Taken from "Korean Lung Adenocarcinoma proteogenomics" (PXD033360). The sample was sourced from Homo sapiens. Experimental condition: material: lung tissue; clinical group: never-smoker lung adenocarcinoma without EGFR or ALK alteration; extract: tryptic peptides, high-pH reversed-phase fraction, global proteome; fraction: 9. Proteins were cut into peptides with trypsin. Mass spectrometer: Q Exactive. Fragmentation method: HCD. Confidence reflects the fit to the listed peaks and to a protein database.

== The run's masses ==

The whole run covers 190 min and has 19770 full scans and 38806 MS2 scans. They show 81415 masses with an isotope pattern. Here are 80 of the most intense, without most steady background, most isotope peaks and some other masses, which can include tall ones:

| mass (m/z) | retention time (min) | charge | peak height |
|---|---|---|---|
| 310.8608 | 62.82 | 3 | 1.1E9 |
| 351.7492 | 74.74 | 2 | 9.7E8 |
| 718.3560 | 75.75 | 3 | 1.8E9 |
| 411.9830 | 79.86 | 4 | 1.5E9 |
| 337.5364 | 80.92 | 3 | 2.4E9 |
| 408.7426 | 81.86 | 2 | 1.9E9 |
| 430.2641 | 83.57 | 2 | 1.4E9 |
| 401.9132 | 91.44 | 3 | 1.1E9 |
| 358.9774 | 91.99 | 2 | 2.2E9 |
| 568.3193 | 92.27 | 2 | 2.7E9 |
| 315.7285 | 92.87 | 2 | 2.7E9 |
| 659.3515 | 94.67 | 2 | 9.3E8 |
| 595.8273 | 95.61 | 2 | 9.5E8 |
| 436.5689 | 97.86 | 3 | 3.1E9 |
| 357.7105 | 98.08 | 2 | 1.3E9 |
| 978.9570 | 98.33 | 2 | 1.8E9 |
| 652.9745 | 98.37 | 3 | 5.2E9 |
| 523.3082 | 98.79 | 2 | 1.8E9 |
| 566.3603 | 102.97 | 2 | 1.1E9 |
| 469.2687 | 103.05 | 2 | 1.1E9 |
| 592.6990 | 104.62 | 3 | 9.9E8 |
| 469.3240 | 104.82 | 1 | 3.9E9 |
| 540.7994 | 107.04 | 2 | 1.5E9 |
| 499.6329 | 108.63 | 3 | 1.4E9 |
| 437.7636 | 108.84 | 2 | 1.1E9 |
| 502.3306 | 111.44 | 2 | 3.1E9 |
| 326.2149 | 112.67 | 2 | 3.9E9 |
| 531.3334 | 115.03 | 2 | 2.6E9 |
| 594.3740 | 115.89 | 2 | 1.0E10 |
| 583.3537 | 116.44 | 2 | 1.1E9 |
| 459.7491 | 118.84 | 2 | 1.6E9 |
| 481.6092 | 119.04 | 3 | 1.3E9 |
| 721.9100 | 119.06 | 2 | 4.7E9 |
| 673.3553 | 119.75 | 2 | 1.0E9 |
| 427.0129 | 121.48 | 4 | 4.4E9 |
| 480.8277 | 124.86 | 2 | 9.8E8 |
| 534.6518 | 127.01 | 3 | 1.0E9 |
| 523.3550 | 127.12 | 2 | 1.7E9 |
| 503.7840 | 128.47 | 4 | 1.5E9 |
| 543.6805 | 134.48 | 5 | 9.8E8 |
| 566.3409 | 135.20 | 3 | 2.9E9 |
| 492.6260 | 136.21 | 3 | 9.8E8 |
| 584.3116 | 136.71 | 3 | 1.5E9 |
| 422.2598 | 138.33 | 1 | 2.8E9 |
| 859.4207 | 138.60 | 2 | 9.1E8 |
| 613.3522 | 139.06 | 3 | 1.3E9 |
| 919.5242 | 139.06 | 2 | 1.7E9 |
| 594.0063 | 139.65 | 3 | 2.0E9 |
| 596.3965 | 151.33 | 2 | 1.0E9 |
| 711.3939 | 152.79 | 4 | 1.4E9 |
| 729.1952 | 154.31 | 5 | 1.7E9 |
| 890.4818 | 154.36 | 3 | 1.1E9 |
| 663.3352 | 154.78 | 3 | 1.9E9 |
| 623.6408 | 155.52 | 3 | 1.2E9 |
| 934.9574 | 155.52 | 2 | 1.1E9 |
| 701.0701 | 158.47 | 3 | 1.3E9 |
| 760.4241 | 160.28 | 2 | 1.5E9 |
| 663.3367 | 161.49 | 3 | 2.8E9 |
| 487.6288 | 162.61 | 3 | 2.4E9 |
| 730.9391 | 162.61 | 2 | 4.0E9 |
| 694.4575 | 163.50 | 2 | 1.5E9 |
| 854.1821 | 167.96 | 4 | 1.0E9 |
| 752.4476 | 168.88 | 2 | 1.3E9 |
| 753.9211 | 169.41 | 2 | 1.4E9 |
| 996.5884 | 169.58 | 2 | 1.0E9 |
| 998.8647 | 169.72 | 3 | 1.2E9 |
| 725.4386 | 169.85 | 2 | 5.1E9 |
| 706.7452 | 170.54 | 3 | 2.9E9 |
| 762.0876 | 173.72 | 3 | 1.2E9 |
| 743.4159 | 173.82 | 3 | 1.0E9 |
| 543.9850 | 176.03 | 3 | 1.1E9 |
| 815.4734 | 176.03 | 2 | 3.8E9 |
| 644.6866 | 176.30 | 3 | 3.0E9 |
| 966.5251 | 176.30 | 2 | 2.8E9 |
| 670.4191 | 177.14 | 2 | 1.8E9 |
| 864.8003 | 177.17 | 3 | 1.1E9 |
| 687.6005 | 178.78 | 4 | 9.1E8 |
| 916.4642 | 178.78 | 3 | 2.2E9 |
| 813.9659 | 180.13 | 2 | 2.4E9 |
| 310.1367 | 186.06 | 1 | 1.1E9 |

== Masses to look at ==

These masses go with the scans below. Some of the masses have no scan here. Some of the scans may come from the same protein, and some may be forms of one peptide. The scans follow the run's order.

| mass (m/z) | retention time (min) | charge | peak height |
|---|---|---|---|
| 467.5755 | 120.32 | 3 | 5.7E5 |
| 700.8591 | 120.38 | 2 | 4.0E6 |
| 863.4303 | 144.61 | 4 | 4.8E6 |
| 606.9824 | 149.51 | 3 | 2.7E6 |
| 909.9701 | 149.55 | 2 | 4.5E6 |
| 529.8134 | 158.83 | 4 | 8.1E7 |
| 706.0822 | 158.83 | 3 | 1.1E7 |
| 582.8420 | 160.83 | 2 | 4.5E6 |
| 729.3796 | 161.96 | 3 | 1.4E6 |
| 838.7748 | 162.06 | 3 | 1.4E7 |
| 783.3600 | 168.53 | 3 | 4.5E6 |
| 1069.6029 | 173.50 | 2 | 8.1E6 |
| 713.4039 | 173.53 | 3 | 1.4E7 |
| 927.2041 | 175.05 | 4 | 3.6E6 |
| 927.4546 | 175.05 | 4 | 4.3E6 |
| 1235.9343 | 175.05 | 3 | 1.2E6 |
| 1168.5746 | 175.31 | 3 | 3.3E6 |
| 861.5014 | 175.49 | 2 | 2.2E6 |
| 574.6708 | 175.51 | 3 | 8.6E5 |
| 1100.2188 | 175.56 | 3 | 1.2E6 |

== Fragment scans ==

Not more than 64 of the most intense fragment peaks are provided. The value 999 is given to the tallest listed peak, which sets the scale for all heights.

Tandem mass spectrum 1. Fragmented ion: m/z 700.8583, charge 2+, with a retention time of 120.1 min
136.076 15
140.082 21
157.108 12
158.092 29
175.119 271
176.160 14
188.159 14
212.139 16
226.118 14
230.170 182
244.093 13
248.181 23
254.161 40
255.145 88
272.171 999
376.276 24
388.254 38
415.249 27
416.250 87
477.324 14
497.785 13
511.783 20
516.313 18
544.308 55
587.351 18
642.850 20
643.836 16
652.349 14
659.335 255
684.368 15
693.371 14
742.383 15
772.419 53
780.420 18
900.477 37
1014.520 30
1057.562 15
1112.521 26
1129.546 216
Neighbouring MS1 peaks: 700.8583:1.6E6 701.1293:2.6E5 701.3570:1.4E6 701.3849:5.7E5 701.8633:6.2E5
Peak annotations: 175.12 = y1, 272.17 = y2, 742.38 = y6, 416.25 = b1, 544.31 = b2, 659.34 = b3, 772.42 = b4, 900.48 = b5, 1014.52 = b6, 1129.55 = b7, 157.11 = y1-H2O, 158.09 = y1-NH3, 254.16 = y2-H2O, 255.15 = y2-NH3, 1112.52 = b7-NH3, 388.25 = a1, 516.31 = a2, 244.09 = internal-QD, 230.17 = intact tag
Putative IDs:
1) (+229.16)-WQDIQNDPR [99%]

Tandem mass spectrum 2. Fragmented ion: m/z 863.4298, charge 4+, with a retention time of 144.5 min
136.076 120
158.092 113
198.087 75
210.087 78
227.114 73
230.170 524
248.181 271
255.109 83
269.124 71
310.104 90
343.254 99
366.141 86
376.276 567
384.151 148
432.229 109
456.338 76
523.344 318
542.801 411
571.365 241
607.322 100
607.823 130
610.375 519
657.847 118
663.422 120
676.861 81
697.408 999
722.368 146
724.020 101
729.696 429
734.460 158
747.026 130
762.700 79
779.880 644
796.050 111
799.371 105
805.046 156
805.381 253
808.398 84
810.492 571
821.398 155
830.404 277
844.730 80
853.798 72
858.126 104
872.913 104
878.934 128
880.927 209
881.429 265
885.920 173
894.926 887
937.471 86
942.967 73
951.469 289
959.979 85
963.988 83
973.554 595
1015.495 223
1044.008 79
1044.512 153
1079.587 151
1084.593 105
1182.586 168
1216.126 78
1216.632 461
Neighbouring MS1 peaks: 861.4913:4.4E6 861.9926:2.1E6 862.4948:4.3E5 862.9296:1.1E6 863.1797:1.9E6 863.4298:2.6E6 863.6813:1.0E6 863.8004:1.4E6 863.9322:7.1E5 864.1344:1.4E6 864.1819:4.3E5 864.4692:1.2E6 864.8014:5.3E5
Peak annotations: 376.28 = y1, 523.34 = y2, 610.38 = y3, 697.41 = y4, 810.49 = y5, 973.55 = y6, 1216.63 = y8, 343.25 = b1, 456.34 = b2, 571.37 = b3, 1084.59 = b7, 542.80 = b7++, 607.32 = b8++, 657.85 = b9++, 722.37 = b10++, 779.88 = b11++, 830.40 = b12++, 894.93 = b13++, 951.47 = b14++, 1015.50 = b15++, 1044.01 = b16++, 937.47 = y14-H2O++, 821.40 = b12-H2O++, 885.92 = b13-H2O++, 136.08 = imm. Y, 230.17 = intact tag, 607.82 = b8++ isotope, 1044.51 = b16++ isotope
Putative IDs:
1) (+229.16)-LLDRNQDETEDTELQGM(+15.99)NEYLSSFK(+229.16) picked at isotope +1 [98%]

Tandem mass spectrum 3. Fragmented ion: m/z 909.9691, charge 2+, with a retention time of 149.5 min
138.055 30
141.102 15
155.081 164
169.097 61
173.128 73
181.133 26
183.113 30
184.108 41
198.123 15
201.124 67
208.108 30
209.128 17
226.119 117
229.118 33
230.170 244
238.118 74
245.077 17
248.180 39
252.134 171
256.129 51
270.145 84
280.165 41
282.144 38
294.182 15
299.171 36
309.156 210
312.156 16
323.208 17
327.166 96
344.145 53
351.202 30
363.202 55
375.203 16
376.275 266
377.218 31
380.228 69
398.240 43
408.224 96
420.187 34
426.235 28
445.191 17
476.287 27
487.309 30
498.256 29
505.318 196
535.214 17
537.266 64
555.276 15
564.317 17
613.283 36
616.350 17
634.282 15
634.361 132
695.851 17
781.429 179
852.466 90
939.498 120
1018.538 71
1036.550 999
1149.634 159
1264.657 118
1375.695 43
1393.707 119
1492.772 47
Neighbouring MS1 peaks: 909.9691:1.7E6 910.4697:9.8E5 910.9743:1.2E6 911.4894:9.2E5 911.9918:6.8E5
Peak annotations: 376.28 = y1, 505.32 = y2, 634.36 = y3, 781.43 = y4, 852.47 = y5, 939.50 = y6, 1036.55 = y7, 1149.63 = y8, 1264.66 = y9, 1393.71 = y10, 1492.77 = y11, 155.08 = b2, 226.12 = b3, 327.17 = b4, 426.24 = b5, 555.28 = b6, 487.31 = y2-H2O, 616.35 = y3-H2O, 1018.54 = y7-H2O, 1375.70 = y10-H2O, 208.11 = b3-H2O, 309.16 = b4-H2O, 408.22 = b5-H2O, 537.27 = b6-H2O, 198.12 = a3, 299.17 = a4, 398.24 = a5, 141.10 = internal-PA-CO, 169.10 = internal-PA, 173.13 = internal-TV-CO, 183.11 = internal-TV-H2O, 201.12 = internal-TV, 229.12 = internal-VE, 238.12 = internal-PSA-H2O, 245.08 = internal-ED, 252.13 = internal-PAT-H2O, 256.13 = internal-PSA, 270.15 = internal-PAT, 344.15 = internal-VED, 445.19 = internal-TVED, 498.26 = internal-PATVE, 613.28 = internal-PATVED, 230.17 = intact tag
Putative IDs:
1) GPATVEDLPSAFEEK(+229.16) [99%]

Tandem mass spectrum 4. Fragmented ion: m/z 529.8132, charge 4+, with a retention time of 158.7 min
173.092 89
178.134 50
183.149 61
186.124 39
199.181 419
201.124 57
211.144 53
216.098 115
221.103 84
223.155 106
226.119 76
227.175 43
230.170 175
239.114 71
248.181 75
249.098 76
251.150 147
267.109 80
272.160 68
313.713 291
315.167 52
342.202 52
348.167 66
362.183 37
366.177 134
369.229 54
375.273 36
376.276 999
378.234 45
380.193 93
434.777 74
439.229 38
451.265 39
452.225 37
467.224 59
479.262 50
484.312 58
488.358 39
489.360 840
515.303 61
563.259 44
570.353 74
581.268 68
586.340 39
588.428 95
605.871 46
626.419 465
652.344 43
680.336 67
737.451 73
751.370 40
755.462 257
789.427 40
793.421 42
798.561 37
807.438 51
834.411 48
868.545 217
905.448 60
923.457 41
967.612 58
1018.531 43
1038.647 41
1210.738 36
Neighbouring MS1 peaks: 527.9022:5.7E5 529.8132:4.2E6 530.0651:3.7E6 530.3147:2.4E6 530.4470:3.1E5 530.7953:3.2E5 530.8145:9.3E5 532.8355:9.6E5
Peak annotations: 376.28 = y1, 489.36 = y2, 626.42 = y3, 313.71 = y3++, 755.46 = y4, 378.23 = y4++, 868.55 = y5, 434.78 = y5++, 967.61 = y6, 484.31 = y6++, 1038.65 = y7, 570.35 = y8++, 1210.74 = y9, 605.87 = y9++, 227.18 = b2, 342.20 = b3, 807.44 = b7, 737.45 = y4-H2O, 369.23 = y4-H2O++, 789.43 = b7-H2O, 199.18 = a2, 173.09 = internal-AT, 216.10 = internal-TN, 221.10 = internal-HT-H2O, 223.16 = internal-LH-CO, 239.11 = internal-HT, 249.10 = internal-EH-H2O, 251.15 = internal-LH, 267.11 = internal-EH, 272.16 = internal-VAT, 315.17 = internal-TNV, 362.18 = internal-LEH-H2O, 366.18 = internal-DLH, 380.19 = internal-LEH, 452.23 = internal-HTNV, 467.22 = internal-DLHT, 479.26 = internal-IDLH, 230.17 = intact tag
Putative IDs:
1) LIDLHTNVATAVLEHIK(+229.16) [99%]

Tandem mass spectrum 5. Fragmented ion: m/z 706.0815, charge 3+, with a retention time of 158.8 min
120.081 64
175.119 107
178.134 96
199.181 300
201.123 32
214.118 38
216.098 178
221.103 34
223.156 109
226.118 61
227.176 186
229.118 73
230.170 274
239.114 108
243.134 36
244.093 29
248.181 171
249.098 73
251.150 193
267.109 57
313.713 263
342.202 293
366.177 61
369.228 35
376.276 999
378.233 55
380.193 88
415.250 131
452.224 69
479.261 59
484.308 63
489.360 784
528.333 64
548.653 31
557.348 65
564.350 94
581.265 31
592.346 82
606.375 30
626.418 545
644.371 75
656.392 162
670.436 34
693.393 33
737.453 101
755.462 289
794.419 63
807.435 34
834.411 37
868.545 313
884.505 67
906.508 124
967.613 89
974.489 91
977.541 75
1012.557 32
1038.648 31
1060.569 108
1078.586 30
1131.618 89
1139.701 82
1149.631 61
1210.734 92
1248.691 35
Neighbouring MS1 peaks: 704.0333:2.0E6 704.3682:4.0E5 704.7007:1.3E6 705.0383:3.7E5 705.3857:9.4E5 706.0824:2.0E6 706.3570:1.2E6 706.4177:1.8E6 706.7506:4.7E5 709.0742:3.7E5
Same neutral mass as scan 4, in a different charge state and at about the same time. The peaks in common include scan 4's y3++, y4, y4++, y5, y6, y6++, y7 and y9.
Peak annotations: 376.28 = y1, 489.36 = y2, 626.42 = y3, 313.71 = y3++, 755.46 = y4, 378.23 = y4++, 868.55 = y5, 967.61 = y6, 484.31 = y6++, 1038.65 = y7, 1139.70 = y8, 1210.73 = y9, 227.18 = b2, 342.20 = b3, 592.35 = b5, 693.39 = b6, 807.44 = b7, 906.51 = b8, 977.54 = b9, 1078.59 = b10, 1149.63 = b11, 1248.69 = b12, 737.45 = y4-H2O, 369.23 = y4-H2O++, 1060.57 = b10-H2O, 1131.62 = b11-H2O, 199.18 = a2, 564.35 = a5, 201.12 = internal-ID-CO, 214.12 = internal-NV, 216.10 = internal-TN, 221.10 = internal-HT-H2O, 223.16 = internal-LH-CO, 229.12 = internal-ID, 239.11 = internal-HT, 243.13 = internal-LE, 249.10 = internal-EH-H2O, 251.15 = internal-LH, 267.11 = internal-EH, 366.18 = internal-DLH, 380.19 = internal-LEH, 452.22 = internal-HTNV, 479.26 = internal-IDLH, 230.17 = intact tag
Putative IDs:
1) LIDLHTNVATAVLEHIK(+229.16) [99%]

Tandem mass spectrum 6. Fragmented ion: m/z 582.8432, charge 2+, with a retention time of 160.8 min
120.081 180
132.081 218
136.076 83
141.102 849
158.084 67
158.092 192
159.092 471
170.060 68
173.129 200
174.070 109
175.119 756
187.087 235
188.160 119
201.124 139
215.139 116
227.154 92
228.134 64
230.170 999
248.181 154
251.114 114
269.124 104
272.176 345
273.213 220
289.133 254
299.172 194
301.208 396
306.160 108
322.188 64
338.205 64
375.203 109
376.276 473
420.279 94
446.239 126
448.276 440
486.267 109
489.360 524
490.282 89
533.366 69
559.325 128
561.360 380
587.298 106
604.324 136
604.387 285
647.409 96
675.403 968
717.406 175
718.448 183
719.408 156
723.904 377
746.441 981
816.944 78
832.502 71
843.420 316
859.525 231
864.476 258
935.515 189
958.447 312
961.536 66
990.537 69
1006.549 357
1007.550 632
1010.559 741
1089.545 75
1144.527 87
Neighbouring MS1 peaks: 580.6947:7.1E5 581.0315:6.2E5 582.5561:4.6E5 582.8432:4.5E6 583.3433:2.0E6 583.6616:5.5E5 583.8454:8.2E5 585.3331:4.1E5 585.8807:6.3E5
Peak annotations: 175.12 = y1, 306.16 = y2, 490.28 = y4, 604.32 = y5, 717.41 = y6, 864.48 = y7, 301.21 = b1, 448.28 = b2, 561.36 = b3, 675.40 = b4, 746.44 = b5, 859.53 = b6, 158.09 = y1-NH3, 289.13 = y2-NH3, 587.30 = y5-NH3, 273.21 = a1, 420.28 = a2, 533.37 = a3, 647.41 = a4, 718.45 = a5, 299.17 = internal-LNA, 375.20 = internal-FLN, 446.24 = internal-FLNA, 120.08 = imm. F, 230.17 = intact tag
Putative IDs:
1) (+229.16)-AFLNAIMR [99%]

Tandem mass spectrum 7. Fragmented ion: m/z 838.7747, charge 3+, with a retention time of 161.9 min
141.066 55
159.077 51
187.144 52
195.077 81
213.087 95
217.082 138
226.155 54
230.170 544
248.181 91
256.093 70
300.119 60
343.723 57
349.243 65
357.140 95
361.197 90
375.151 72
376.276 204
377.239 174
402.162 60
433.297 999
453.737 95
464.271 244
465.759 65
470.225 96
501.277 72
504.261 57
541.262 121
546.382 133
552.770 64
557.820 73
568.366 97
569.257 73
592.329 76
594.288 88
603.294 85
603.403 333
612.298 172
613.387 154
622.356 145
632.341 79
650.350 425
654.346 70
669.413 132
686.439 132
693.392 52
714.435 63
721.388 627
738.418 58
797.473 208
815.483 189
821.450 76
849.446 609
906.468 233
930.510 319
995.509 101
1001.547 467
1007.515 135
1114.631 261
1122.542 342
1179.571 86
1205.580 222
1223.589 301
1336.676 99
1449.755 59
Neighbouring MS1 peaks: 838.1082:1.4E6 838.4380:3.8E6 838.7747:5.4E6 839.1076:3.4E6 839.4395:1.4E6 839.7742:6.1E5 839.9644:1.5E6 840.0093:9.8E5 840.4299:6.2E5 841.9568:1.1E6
Peak annotations: 376.28 = y1, 433.30 = y2, 546.38 = y3, 603.40 = y4, 377.24 = b1, 464.27 = b2, 650.35 = b3, 721.39 = b4, 849.45 = b5, 906.47 = b6, 1007.52 = b7, 1122.54 = b8, 1223.59 = b9, 1336.68 = b10, 1449.76 = b11, 686.44 = y5-CH4SO, 815.48 = y6-CH4SO, 930.51 = y7-CH4SO, 1001.55 = y8-CH4SO, 1114.63 = y9-CH4SO, 632.34 = b3-H2O, 1205.58 = b9-H2O, 349.24 = a1, 622.36 = a3, 693.39 = a4, 821.45 = a5, 141.07 = internal-GT-H2O, 159.08 = internal-GT, 217.08 = internal-TD, 375.15 = internal-GTDT, 402.16 = internal-QGTD, 230.17 = intact tag
Putative IDs:
1) (+229.16)-FSWAQGTDTILADEM(+15.99)GLGK(+229.16) [90%]

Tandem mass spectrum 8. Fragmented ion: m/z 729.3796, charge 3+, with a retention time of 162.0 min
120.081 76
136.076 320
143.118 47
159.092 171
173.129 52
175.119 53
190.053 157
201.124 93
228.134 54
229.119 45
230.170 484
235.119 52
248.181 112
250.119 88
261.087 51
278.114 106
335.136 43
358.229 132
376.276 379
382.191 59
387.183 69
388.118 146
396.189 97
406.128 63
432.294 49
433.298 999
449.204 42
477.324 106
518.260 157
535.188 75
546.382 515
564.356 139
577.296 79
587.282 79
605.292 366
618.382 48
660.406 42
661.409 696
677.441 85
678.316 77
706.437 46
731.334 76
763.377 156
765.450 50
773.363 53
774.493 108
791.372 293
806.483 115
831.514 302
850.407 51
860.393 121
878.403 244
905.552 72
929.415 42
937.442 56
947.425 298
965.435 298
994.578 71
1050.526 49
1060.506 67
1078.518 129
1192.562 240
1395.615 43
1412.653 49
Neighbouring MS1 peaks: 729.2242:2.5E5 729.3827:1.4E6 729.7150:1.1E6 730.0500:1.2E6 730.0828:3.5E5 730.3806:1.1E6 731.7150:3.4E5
Peak annotations: 376.28 = y1, 433.30 = y2, 546.38 = y3, 661.41 = y4, 774.49 = y5, 831.51 = y6, 994.58 = y7, 358.23 = b1, 518.26 = b2, 605.29 = b3, 791.37 = b4, 878.40 = b5, 965.44 = b6, 1078.52 = b7, 1192.56 = b8, 1412.65 = b10, 587.28 = b3-H2O, 773.36 = b4-H2O, 860.39 = b5-H2O, 947.43 = b6-H2O, 1060.51 = b7-H2O, 1395.62 = b10-NH3, 577.30 = a3, 763.38 = a4, 850.41 = a5, 937.44 = a6, 1050.53 = a7, 173.13 = internal-SL-CO, 201.12 = internal-SL, 228.13 = internal-LN, 229.12 = internal-ID, 250.12 = internal-NY-CO, 278.11 = internal-NY, 335.14 = internal-NYG, 449.20 = internal-YGID, 136.08 = imm. Y, 159.09 = imm. W, 230.17 = intact tag
Putative IDs:
1) (+229.16)-QC(+57.02)SWSSLNYGIDLGK(+229.16) [99%]

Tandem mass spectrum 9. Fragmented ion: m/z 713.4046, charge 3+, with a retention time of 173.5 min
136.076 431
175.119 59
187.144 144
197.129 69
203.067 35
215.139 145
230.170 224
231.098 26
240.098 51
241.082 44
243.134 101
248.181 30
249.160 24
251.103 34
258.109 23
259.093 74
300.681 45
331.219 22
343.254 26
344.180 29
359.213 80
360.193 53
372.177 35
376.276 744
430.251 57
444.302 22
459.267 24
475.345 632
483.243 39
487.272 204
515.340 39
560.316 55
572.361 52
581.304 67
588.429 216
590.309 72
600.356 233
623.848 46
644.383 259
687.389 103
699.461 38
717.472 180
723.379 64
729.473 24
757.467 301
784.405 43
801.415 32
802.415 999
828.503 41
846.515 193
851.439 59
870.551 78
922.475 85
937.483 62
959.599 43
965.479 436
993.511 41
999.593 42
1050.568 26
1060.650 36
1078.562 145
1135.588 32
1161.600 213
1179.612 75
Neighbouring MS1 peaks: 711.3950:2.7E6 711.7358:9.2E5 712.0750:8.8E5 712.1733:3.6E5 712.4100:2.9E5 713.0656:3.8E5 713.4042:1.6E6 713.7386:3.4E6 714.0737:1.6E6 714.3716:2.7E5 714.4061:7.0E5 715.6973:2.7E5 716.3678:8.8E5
Peak annotations: 376.28 = y1, 475.35 = y2, 588.43 = y3, 717.47 = y4, 846.52 = y5, 959.60 = y6, 1060.65 = y7, 359.21 = b1, 430.25 = b2, 487.27 = b3, 600.36 = b4, 687.39 = b5, 802.42 = b6, 965.48 = b7, 1078.56 = b8, 1179.61 = b9, 699.46 = y4-H2O, 828.50 = y5-H2O, 784.41 = b6-H2O, 1161.60 = b9-H2O, 331.22 = a1, 572.36 = a4, 937.48 = a7, 1050.57 = a8, 187.14 = internal-LT-CO, 197.13 = internal-LT-H2O, 203.07 = internal-SD, 215.14 = internal-LT, 231.10 = internal-EE-CO, 241.08 = internal-EE-H2O, 243.13 = internal-IE, 259.09 = internal-EE, 344.18 = internal-TIE, 372.18 = internal-IEE, 136.08 = imm. Y, 230.17 = intact tag
Putative IDs:
1) (+229.16)-EAGISDYLTIEELVK(+229.16) [99%]

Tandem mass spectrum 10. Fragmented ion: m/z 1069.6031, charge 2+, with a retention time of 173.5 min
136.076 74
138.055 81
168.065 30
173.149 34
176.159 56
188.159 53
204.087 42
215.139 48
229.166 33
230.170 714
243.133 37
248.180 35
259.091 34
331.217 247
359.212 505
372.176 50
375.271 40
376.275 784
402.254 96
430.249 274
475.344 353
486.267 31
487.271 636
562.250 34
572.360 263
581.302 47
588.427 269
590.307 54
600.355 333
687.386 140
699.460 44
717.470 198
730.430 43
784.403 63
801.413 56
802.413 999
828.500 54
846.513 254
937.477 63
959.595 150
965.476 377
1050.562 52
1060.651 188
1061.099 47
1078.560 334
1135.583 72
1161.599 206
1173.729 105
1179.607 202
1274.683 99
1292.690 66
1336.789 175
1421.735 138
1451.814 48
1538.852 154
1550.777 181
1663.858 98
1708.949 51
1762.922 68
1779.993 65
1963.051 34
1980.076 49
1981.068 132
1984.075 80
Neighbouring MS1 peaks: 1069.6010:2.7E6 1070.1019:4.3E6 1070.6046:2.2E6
The same neutral mass as scan 9, at another charge and at about the same time. Shared peaks include scan 9's b9, y1, y2, y3, y4, y5, y6 and y7.
Peak annotations: 376.28 = y1, 475.34 = y2, 588.43 = y3, 717.47 = y4, 846.51 = y5, 959.60 = y6, 1060.65 = y7, 1173.73 = y8, 1336.79 = y9, 1451.81 = y10, 1538.85 = y11, 1708.95 = y13, 1779.99 = y14, 359.21 = b1, 430.25 = b2, 487.27 = b3, 600.36 = b4, 687.39 = b5, 802.41 = b6, 965.48 = b7, 1078.56 = b8, 1179.61 = b9, 1292.69 = b10, 1421.74 = b11, 1550.78 = b12, 1663.86 = b13, 1762.92 = b14, 699.46 = y4-H2O, 828.50 = y5-H2O, 784.40 = b6-H2O, 1161.60 = b9-H2O, 1274.68 = b10-H2O, 331.22 = a1, 402.25 = a2, 572.36 = a4, 937.48 = a7, 1050.56 = a8, 215.14 = internal-LT, 243.13 = internal-IE, 259.09 = internal-EE, 372.18 = internal-IEE, 136.08 = imm. Y, 230.17 = intact tag
Putative IDs:
1) (+229.16)-EAGISDYLTIEELVK(+229.16) [99%]

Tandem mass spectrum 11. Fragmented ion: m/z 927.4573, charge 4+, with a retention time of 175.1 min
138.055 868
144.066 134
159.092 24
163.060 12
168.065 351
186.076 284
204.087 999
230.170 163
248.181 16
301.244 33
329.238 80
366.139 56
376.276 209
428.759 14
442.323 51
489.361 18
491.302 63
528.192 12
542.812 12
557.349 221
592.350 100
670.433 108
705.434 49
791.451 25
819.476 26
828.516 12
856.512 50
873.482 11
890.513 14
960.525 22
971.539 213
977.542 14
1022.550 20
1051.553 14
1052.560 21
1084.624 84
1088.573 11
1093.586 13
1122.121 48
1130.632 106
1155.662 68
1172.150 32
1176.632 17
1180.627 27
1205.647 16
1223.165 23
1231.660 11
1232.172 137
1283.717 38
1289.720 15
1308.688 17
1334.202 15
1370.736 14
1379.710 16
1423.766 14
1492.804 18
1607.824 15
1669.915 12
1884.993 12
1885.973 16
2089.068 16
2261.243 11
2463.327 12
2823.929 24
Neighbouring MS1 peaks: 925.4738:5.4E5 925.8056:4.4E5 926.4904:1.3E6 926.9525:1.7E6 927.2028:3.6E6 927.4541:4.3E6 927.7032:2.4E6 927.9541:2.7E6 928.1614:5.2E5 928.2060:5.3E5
Peak annotations: 376.28 = y1, 491.30 = y2, 592.35 = y3, 705.43 = y4, 819.48 = y5, 890.51 = y6, 977.54 = y7, 1176.63 = y9, 1289.72 = y10, 329.24 = b1, 442.32 = b2, 557.35 = b3, 670.43 = b4, 856.51 = b5, 971.54 = b6, 1084.62 = b7, 1155.66 = b8, 1283.72 = b9, 1884.99 = b15, 873.48 = y6-NH3, 960.53 = y7-NH3, 1088.57 = y8-NH3, 1423.77 = b11-H2O, 301.24 = a1, 828.52 = a5, 138.06 = HexNAc fragment, 144.07 = HexNAc fragment, 168.07 = HexNAc-2H2O, 186.08 = HexNAc-H2O, 204.09 = HexNAc, 366.14 = HexHexNAc, 528.19 = Hex2HexNAc, 1130.63 = Y0++, 1232.17 = Y1++, 2463.33 = Y1, 159.09 = imm. W, 230.17 = intact tag
Putative IDs:
1) (+229.16)-VIDLWDLAQSANLTDK(+229.16) carrying about 1445 Da of N-glycan of unsettled composition, taking the precursor as the M+2 isotope peak [90%]

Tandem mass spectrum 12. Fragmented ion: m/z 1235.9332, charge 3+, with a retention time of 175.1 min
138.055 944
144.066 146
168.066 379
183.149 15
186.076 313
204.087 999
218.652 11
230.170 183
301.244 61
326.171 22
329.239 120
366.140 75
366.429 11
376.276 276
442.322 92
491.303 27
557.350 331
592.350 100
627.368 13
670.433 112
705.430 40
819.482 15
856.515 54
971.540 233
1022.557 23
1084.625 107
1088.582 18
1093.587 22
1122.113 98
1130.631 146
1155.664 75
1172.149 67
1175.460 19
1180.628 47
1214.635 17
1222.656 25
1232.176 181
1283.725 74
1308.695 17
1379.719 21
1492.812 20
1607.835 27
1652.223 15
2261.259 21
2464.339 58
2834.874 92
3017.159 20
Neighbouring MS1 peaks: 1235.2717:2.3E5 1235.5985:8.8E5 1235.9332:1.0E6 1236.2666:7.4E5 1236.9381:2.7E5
Peak annotations: 376.28 = y1, 491.30 = y2, 592.35 = y3, 705.43 = y4, 819.48 = y5, 329.24 = b1, 442.32 = b2, 557.35 = b3, 670.43 = b4, 856.52 = b5, 971.54 = b6, 1084.63 = b7, 1155.66 = b8, 1283.73 = b9, 1088.58 = y8-NH3, 301.24 = a1, 138.06 = HexNAc fragment, 144.07 = HexNAc fragment, 168.07 = HexNAc-2H2O, 186.08 = HexNAc-H2O, 204.09 = HexNAc, 366.14 = HexHexNAc, 1130.63 = Y0++, 1232.18 = Y1++, 230.17 = intact tag
Putative IDs:
1) (+229.16)-VIDLWDLAQSANLTDK(+229.16) plus an N-glycan near 1445 Da; its composition is open, taking the precursor as the M+1 isotope peak [90%]

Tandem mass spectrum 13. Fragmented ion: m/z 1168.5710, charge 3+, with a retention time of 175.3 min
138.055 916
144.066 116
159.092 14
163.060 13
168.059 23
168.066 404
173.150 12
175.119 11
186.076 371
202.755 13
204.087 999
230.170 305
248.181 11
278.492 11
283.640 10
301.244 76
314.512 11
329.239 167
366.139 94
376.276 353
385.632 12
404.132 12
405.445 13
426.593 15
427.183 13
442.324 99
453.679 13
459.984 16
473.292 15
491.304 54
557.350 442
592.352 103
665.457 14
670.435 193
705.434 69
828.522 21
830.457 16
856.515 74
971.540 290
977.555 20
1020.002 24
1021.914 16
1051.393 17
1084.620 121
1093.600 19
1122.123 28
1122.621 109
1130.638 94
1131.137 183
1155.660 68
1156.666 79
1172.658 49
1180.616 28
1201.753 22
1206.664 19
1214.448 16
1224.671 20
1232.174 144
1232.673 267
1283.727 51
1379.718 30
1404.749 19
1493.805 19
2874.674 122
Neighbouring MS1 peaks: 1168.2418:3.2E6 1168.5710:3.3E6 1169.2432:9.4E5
Peak annotations: 376.28 = y1, 491.30 = y2, 592.35 = y3, 705.43 = y4, 977.56 = y7, 1404.75 = y11, 329.24 = b1, 442.32 = b2, 557.35 = b3, 670.44 = b4, 856.52 = b5, 971.54 = b6, 1084.62 = b7, 1155.66 = b8, 1283.73 = b9, 473.29 = y2-H2O, 301.24 = a1, 828.52 = a5, 138.06 = HexNAc fragment, 144.07 = HexNAc fragment, 168.07 = HexNAc-2H2O, 186.08 = HexNAc-H2O, 204.09 = HexNAc, 366.14 = HexHexNAc, 1130.64 = Y0++, 1232.17 = Y1++, 159.09 = imm. W, 230.17 = intact tag, 1131.14 = Y0++ isotope, 1156.67 = b8 isotope, 1232.67 = Y1++ isotope
Putative IDs:
1) (+229.16)-VIDLWDLAQSANLTDK(+229.16) with an N-glycan of about 1241 Da, composition not settled, taking the precursor as the M+2 isotope peak [90%]

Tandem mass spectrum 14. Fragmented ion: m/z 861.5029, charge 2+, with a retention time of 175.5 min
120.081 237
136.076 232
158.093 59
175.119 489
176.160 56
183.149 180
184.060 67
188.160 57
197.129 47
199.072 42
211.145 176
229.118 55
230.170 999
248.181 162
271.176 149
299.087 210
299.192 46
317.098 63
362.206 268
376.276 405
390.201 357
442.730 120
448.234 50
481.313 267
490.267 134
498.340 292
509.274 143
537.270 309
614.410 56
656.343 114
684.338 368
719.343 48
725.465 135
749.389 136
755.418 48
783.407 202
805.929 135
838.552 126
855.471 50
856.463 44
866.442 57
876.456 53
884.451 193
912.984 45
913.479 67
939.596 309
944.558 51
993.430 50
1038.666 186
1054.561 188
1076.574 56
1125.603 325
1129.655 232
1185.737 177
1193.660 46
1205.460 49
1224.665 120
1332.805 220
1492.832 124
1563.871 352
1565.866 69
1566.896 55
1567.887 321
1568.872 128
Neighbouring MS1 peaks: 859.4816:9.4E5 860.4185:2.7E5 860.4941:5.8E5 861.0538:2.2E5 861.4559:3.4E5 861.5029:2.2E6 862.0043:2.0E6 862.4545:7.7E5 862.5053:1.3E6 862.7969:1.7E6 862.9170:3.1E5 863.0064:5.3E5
Peak annotations: 175.12 = y1, 498.34 = y4, 725.47 = y7, 838.55 = y8, 939.60 = y9, 1038.67 = y10, 1185.74 = y11, 1332.81 = y12, 390.20 = b1, 537.27 = b2, 684.34 = b3, 783.41 = b4, 884.45 = b5, 1054.56 = b7, 1125.60 = b8, 1224.67 = b9, 158.09 = y1-NH3, 271.18 = y2-NH3, 481.31 = y4-NH3, 866.44 = b5-H2O, 362.21 = a1, 509.27 = a2, 656.34 = a3, 856.46 = a5, 183.15 = internal-PI-CO, 197.13 = internal-VP, 211.15 = internal-PI, 120.08 = imm. F, 230.17 = intact tag
Putative IDs:
1) (+229.16)-C(+57.02)FFVTLGAVPIIR [99%]

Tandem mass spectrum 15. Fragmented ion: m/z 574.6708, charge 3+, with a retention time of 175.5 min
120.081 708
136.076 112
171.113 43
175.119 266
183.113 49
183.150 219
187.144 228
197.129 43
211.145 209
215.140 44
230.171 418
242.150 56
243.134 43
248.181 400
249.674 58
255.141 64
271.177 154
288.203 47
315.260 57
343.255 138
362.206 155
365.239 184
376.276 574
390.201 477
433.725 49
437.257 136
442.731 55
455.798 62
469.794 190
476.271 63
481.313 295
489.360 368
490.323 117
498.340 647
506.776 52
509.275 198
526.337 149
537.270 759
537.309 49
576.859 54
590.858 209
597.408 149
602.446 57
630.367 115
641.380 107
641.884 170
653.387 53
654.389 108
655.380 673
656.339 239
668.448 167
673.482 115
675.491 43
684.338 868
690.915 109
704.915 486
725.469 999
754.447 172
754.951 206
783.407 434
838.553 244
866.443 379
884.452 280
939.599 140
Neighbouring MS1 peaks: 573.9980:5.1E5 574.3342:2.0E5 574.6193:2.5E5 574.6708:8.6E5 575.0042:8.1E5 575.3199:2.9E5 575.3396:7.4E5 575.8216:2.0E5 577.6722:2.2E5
Same neutral mass as scan 14, in a different charge state and at about the same time. The peaks in common include that scan's b3, b4, b5, y1, y4, y7, y8 and y9.
Peak annotations: 175.12 = y1, 288.20 = y2, 498.34 = y4, 249.67 = y4++, 597.41 = y5, 668.45 = y6, 725.47 = y7, 838.55 = y8, 939.60 = y9, 390.20 = b1, 537.27 = b2, 684.34 = b3, 783.41 = b4, 884.45 = b5, 271.18 = y2-NH3, 481.31 = y4-NH3, 866.44 = b5-H2O, 362.21 = a1, 509.28 = a2, 656.34 = a3, 171.11 = internal-LG, 183.15 = internal-PI-CO, 187.14 = internal-TL-CO, 197.13 = internal-VP, 211.15 = internal-PI, 215.14 = internal-TL, 242.15 = internal-LGA, 120.08 = imm. F, 230.17 = intact tag
Putative IDs:
1) (+229.16)-C(+57.02)FFVTLGAVPIIR [99%]

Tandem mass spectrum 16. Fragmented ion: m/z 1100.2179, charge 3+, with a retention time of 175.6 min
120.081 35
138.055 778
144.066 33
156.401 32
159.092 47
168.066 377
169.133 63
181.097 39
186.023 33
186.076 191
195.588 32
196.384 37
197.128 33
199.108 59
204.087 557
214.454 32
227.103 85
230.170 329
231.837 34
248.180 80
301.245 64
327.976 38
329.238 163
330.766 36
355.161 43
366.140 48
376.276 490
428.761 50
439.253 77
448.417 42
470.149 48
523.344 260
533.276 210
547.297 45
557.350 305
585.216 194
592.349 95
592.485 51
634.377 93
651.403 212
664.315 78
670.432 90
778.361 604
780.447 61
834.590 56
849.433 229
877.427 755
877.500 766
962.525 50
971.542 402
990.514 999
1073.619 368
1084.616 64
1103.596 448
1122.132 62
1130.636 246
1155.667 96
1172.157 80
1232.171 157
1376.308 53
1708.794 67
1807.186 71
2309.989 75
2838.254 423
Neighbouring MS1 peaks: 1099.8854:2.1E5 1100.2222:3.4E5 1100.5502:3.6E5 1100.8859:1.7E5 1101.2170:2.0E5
Peak annotations: 376.28 = y1, 592.35 = y3, 329.24 = b1, 557.35 = b3, 670.43 = b4, 971.54 = b6, 1084.62 = b7, 1155.67 = b8, 301.25 = a1, 138.06 = HexNAc fragment, 144.07 = HexNAc fragment, 168.07 = HexNAc-2H2O, 186.08 = HexNAc-H2O, 204.09 = HexNAc, 366.14 = HexHexNAc, 1130.64 = Y0++, 1232.17 = Y1++, 159.09 = imm. W, 230.17 = intact tag
Putative IDs:
1) (+229.16)-VIDLWDLAQSANLTDK(+229.16) plus an N-glycan near 1038 Da; its composition is open [90%]

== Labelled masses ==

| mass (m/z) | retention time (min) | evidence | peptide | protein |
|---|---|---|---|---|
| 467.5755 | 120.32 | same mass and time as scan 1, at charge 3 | (+229.16)-WQDIQNDPR | CHD4 (or a close relative) |
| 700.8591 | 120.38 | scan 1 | (+229.16)-WQDIQNDPR | CHD4 (or a close relative) |
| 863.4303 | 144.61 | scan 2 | (+229.16)-LLDRNQDETEDTELQGM(+15.99)NEYLSSFK(+229.16) picked at isotope +1 | CHD4 |
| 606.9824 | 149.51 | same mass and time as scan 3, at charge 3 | GPATVEDLPSAFEEK(+229.16) | GIPC1 |
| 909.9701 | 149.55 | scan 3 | GPATVEDLPSAFEEK(+229.16) | GIPC1 |
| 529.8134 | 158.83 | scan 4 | LIDLHTNVATAVLEHIK(+229.16) | SCFD1 |
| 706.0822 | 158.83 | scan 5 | LIDLHTNVATAVLEHIK(+229.16) | SCFD1 |
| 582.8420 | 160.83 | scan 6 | (+229.16)-AFLNAIMR | CHD4 (or a close relative) |
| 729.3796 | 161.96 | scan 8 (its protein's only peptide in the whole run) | (+229.16)-QC(+57.02)SWSSLNYGIDLGK(+229.16) | CTHRC1 (rests on one peptide) |
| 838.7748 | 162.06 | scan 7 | (+229.16)-FSWAQGTDTILADEM(+15.99)GLGK(+229.16) | CHD4 (or a close relative) |
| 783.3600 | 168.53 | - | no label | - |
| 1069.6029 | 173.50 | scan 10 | (+229.16)-EAGISDYLTIEELVK(+229.16) | FUCA2 |
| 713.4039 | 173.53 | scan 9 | (+229.16)-EAGISDYLTIEELVK(+229.16) | FUCA2 |
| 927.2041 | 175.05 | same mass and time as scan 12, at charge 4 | (+229.16)-VIDLWDLAQSANLTDK(+229.16) carrying about 1445 Da of N-glycan of unsettled composition, taking the precursor as the M+1 isotope peak | LRPAP1 |
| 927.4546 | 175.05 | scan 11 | (+229.16)-VIDLWDLAQSANLTDK(+229.16) carrying about 1445 Da of N-glycan of unsettled composition, taking the precursor as the M+2 isotope peak | LRPAP1 |
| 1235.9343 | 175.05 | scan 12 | (+229.16)-VIDLWDLAQSANLTDK(+229.16) plus an N-glycan near 1445 Da; its composition is open, taking the precursor as the M+1 isotope peak | LRPAP1 |
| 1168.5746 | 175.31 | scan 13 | (+229.16)-VIDLWDLAQSANLTDK(+229.16) carrying about 1241 Da of N-glycan of unsettled composition, taking the precursor as the M+2 isotope peak | LRPAP1 |
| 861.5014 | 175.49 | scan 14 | (+229.16)-C(+57.02)FFVTLGAVPIIR | SCFD1 |
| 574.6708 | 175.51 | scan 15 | (+229.16)-C(+57.02)FFVTLGAVPIIR | SCFD1 |
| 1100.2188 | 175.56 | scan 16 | (+229.16)-VIDLWDLAQSANLTDK(+229.16) with an N-glycan of about 1038 Da, composition not settled | LRPAP1 |

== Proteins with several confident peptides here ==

- Scans 1, 2, 6 and 7: 4 peptides of Chromodomain-helicase-DNA-binding protein 4 (CHD4, Q14839). These scans cover residues 739-757, 1257-1281, 1423-1430 and 1749-1757 of its 1912 residues. 3 of the peptides could also come from a close relative.
- Scans 4, 5, 14 and 15: 2 peptides of Sec1 family domain-containing protein 1 (SCFD1, Q8WVM8). These scans cover residues 199-211 and 398-414 of its 642 residues.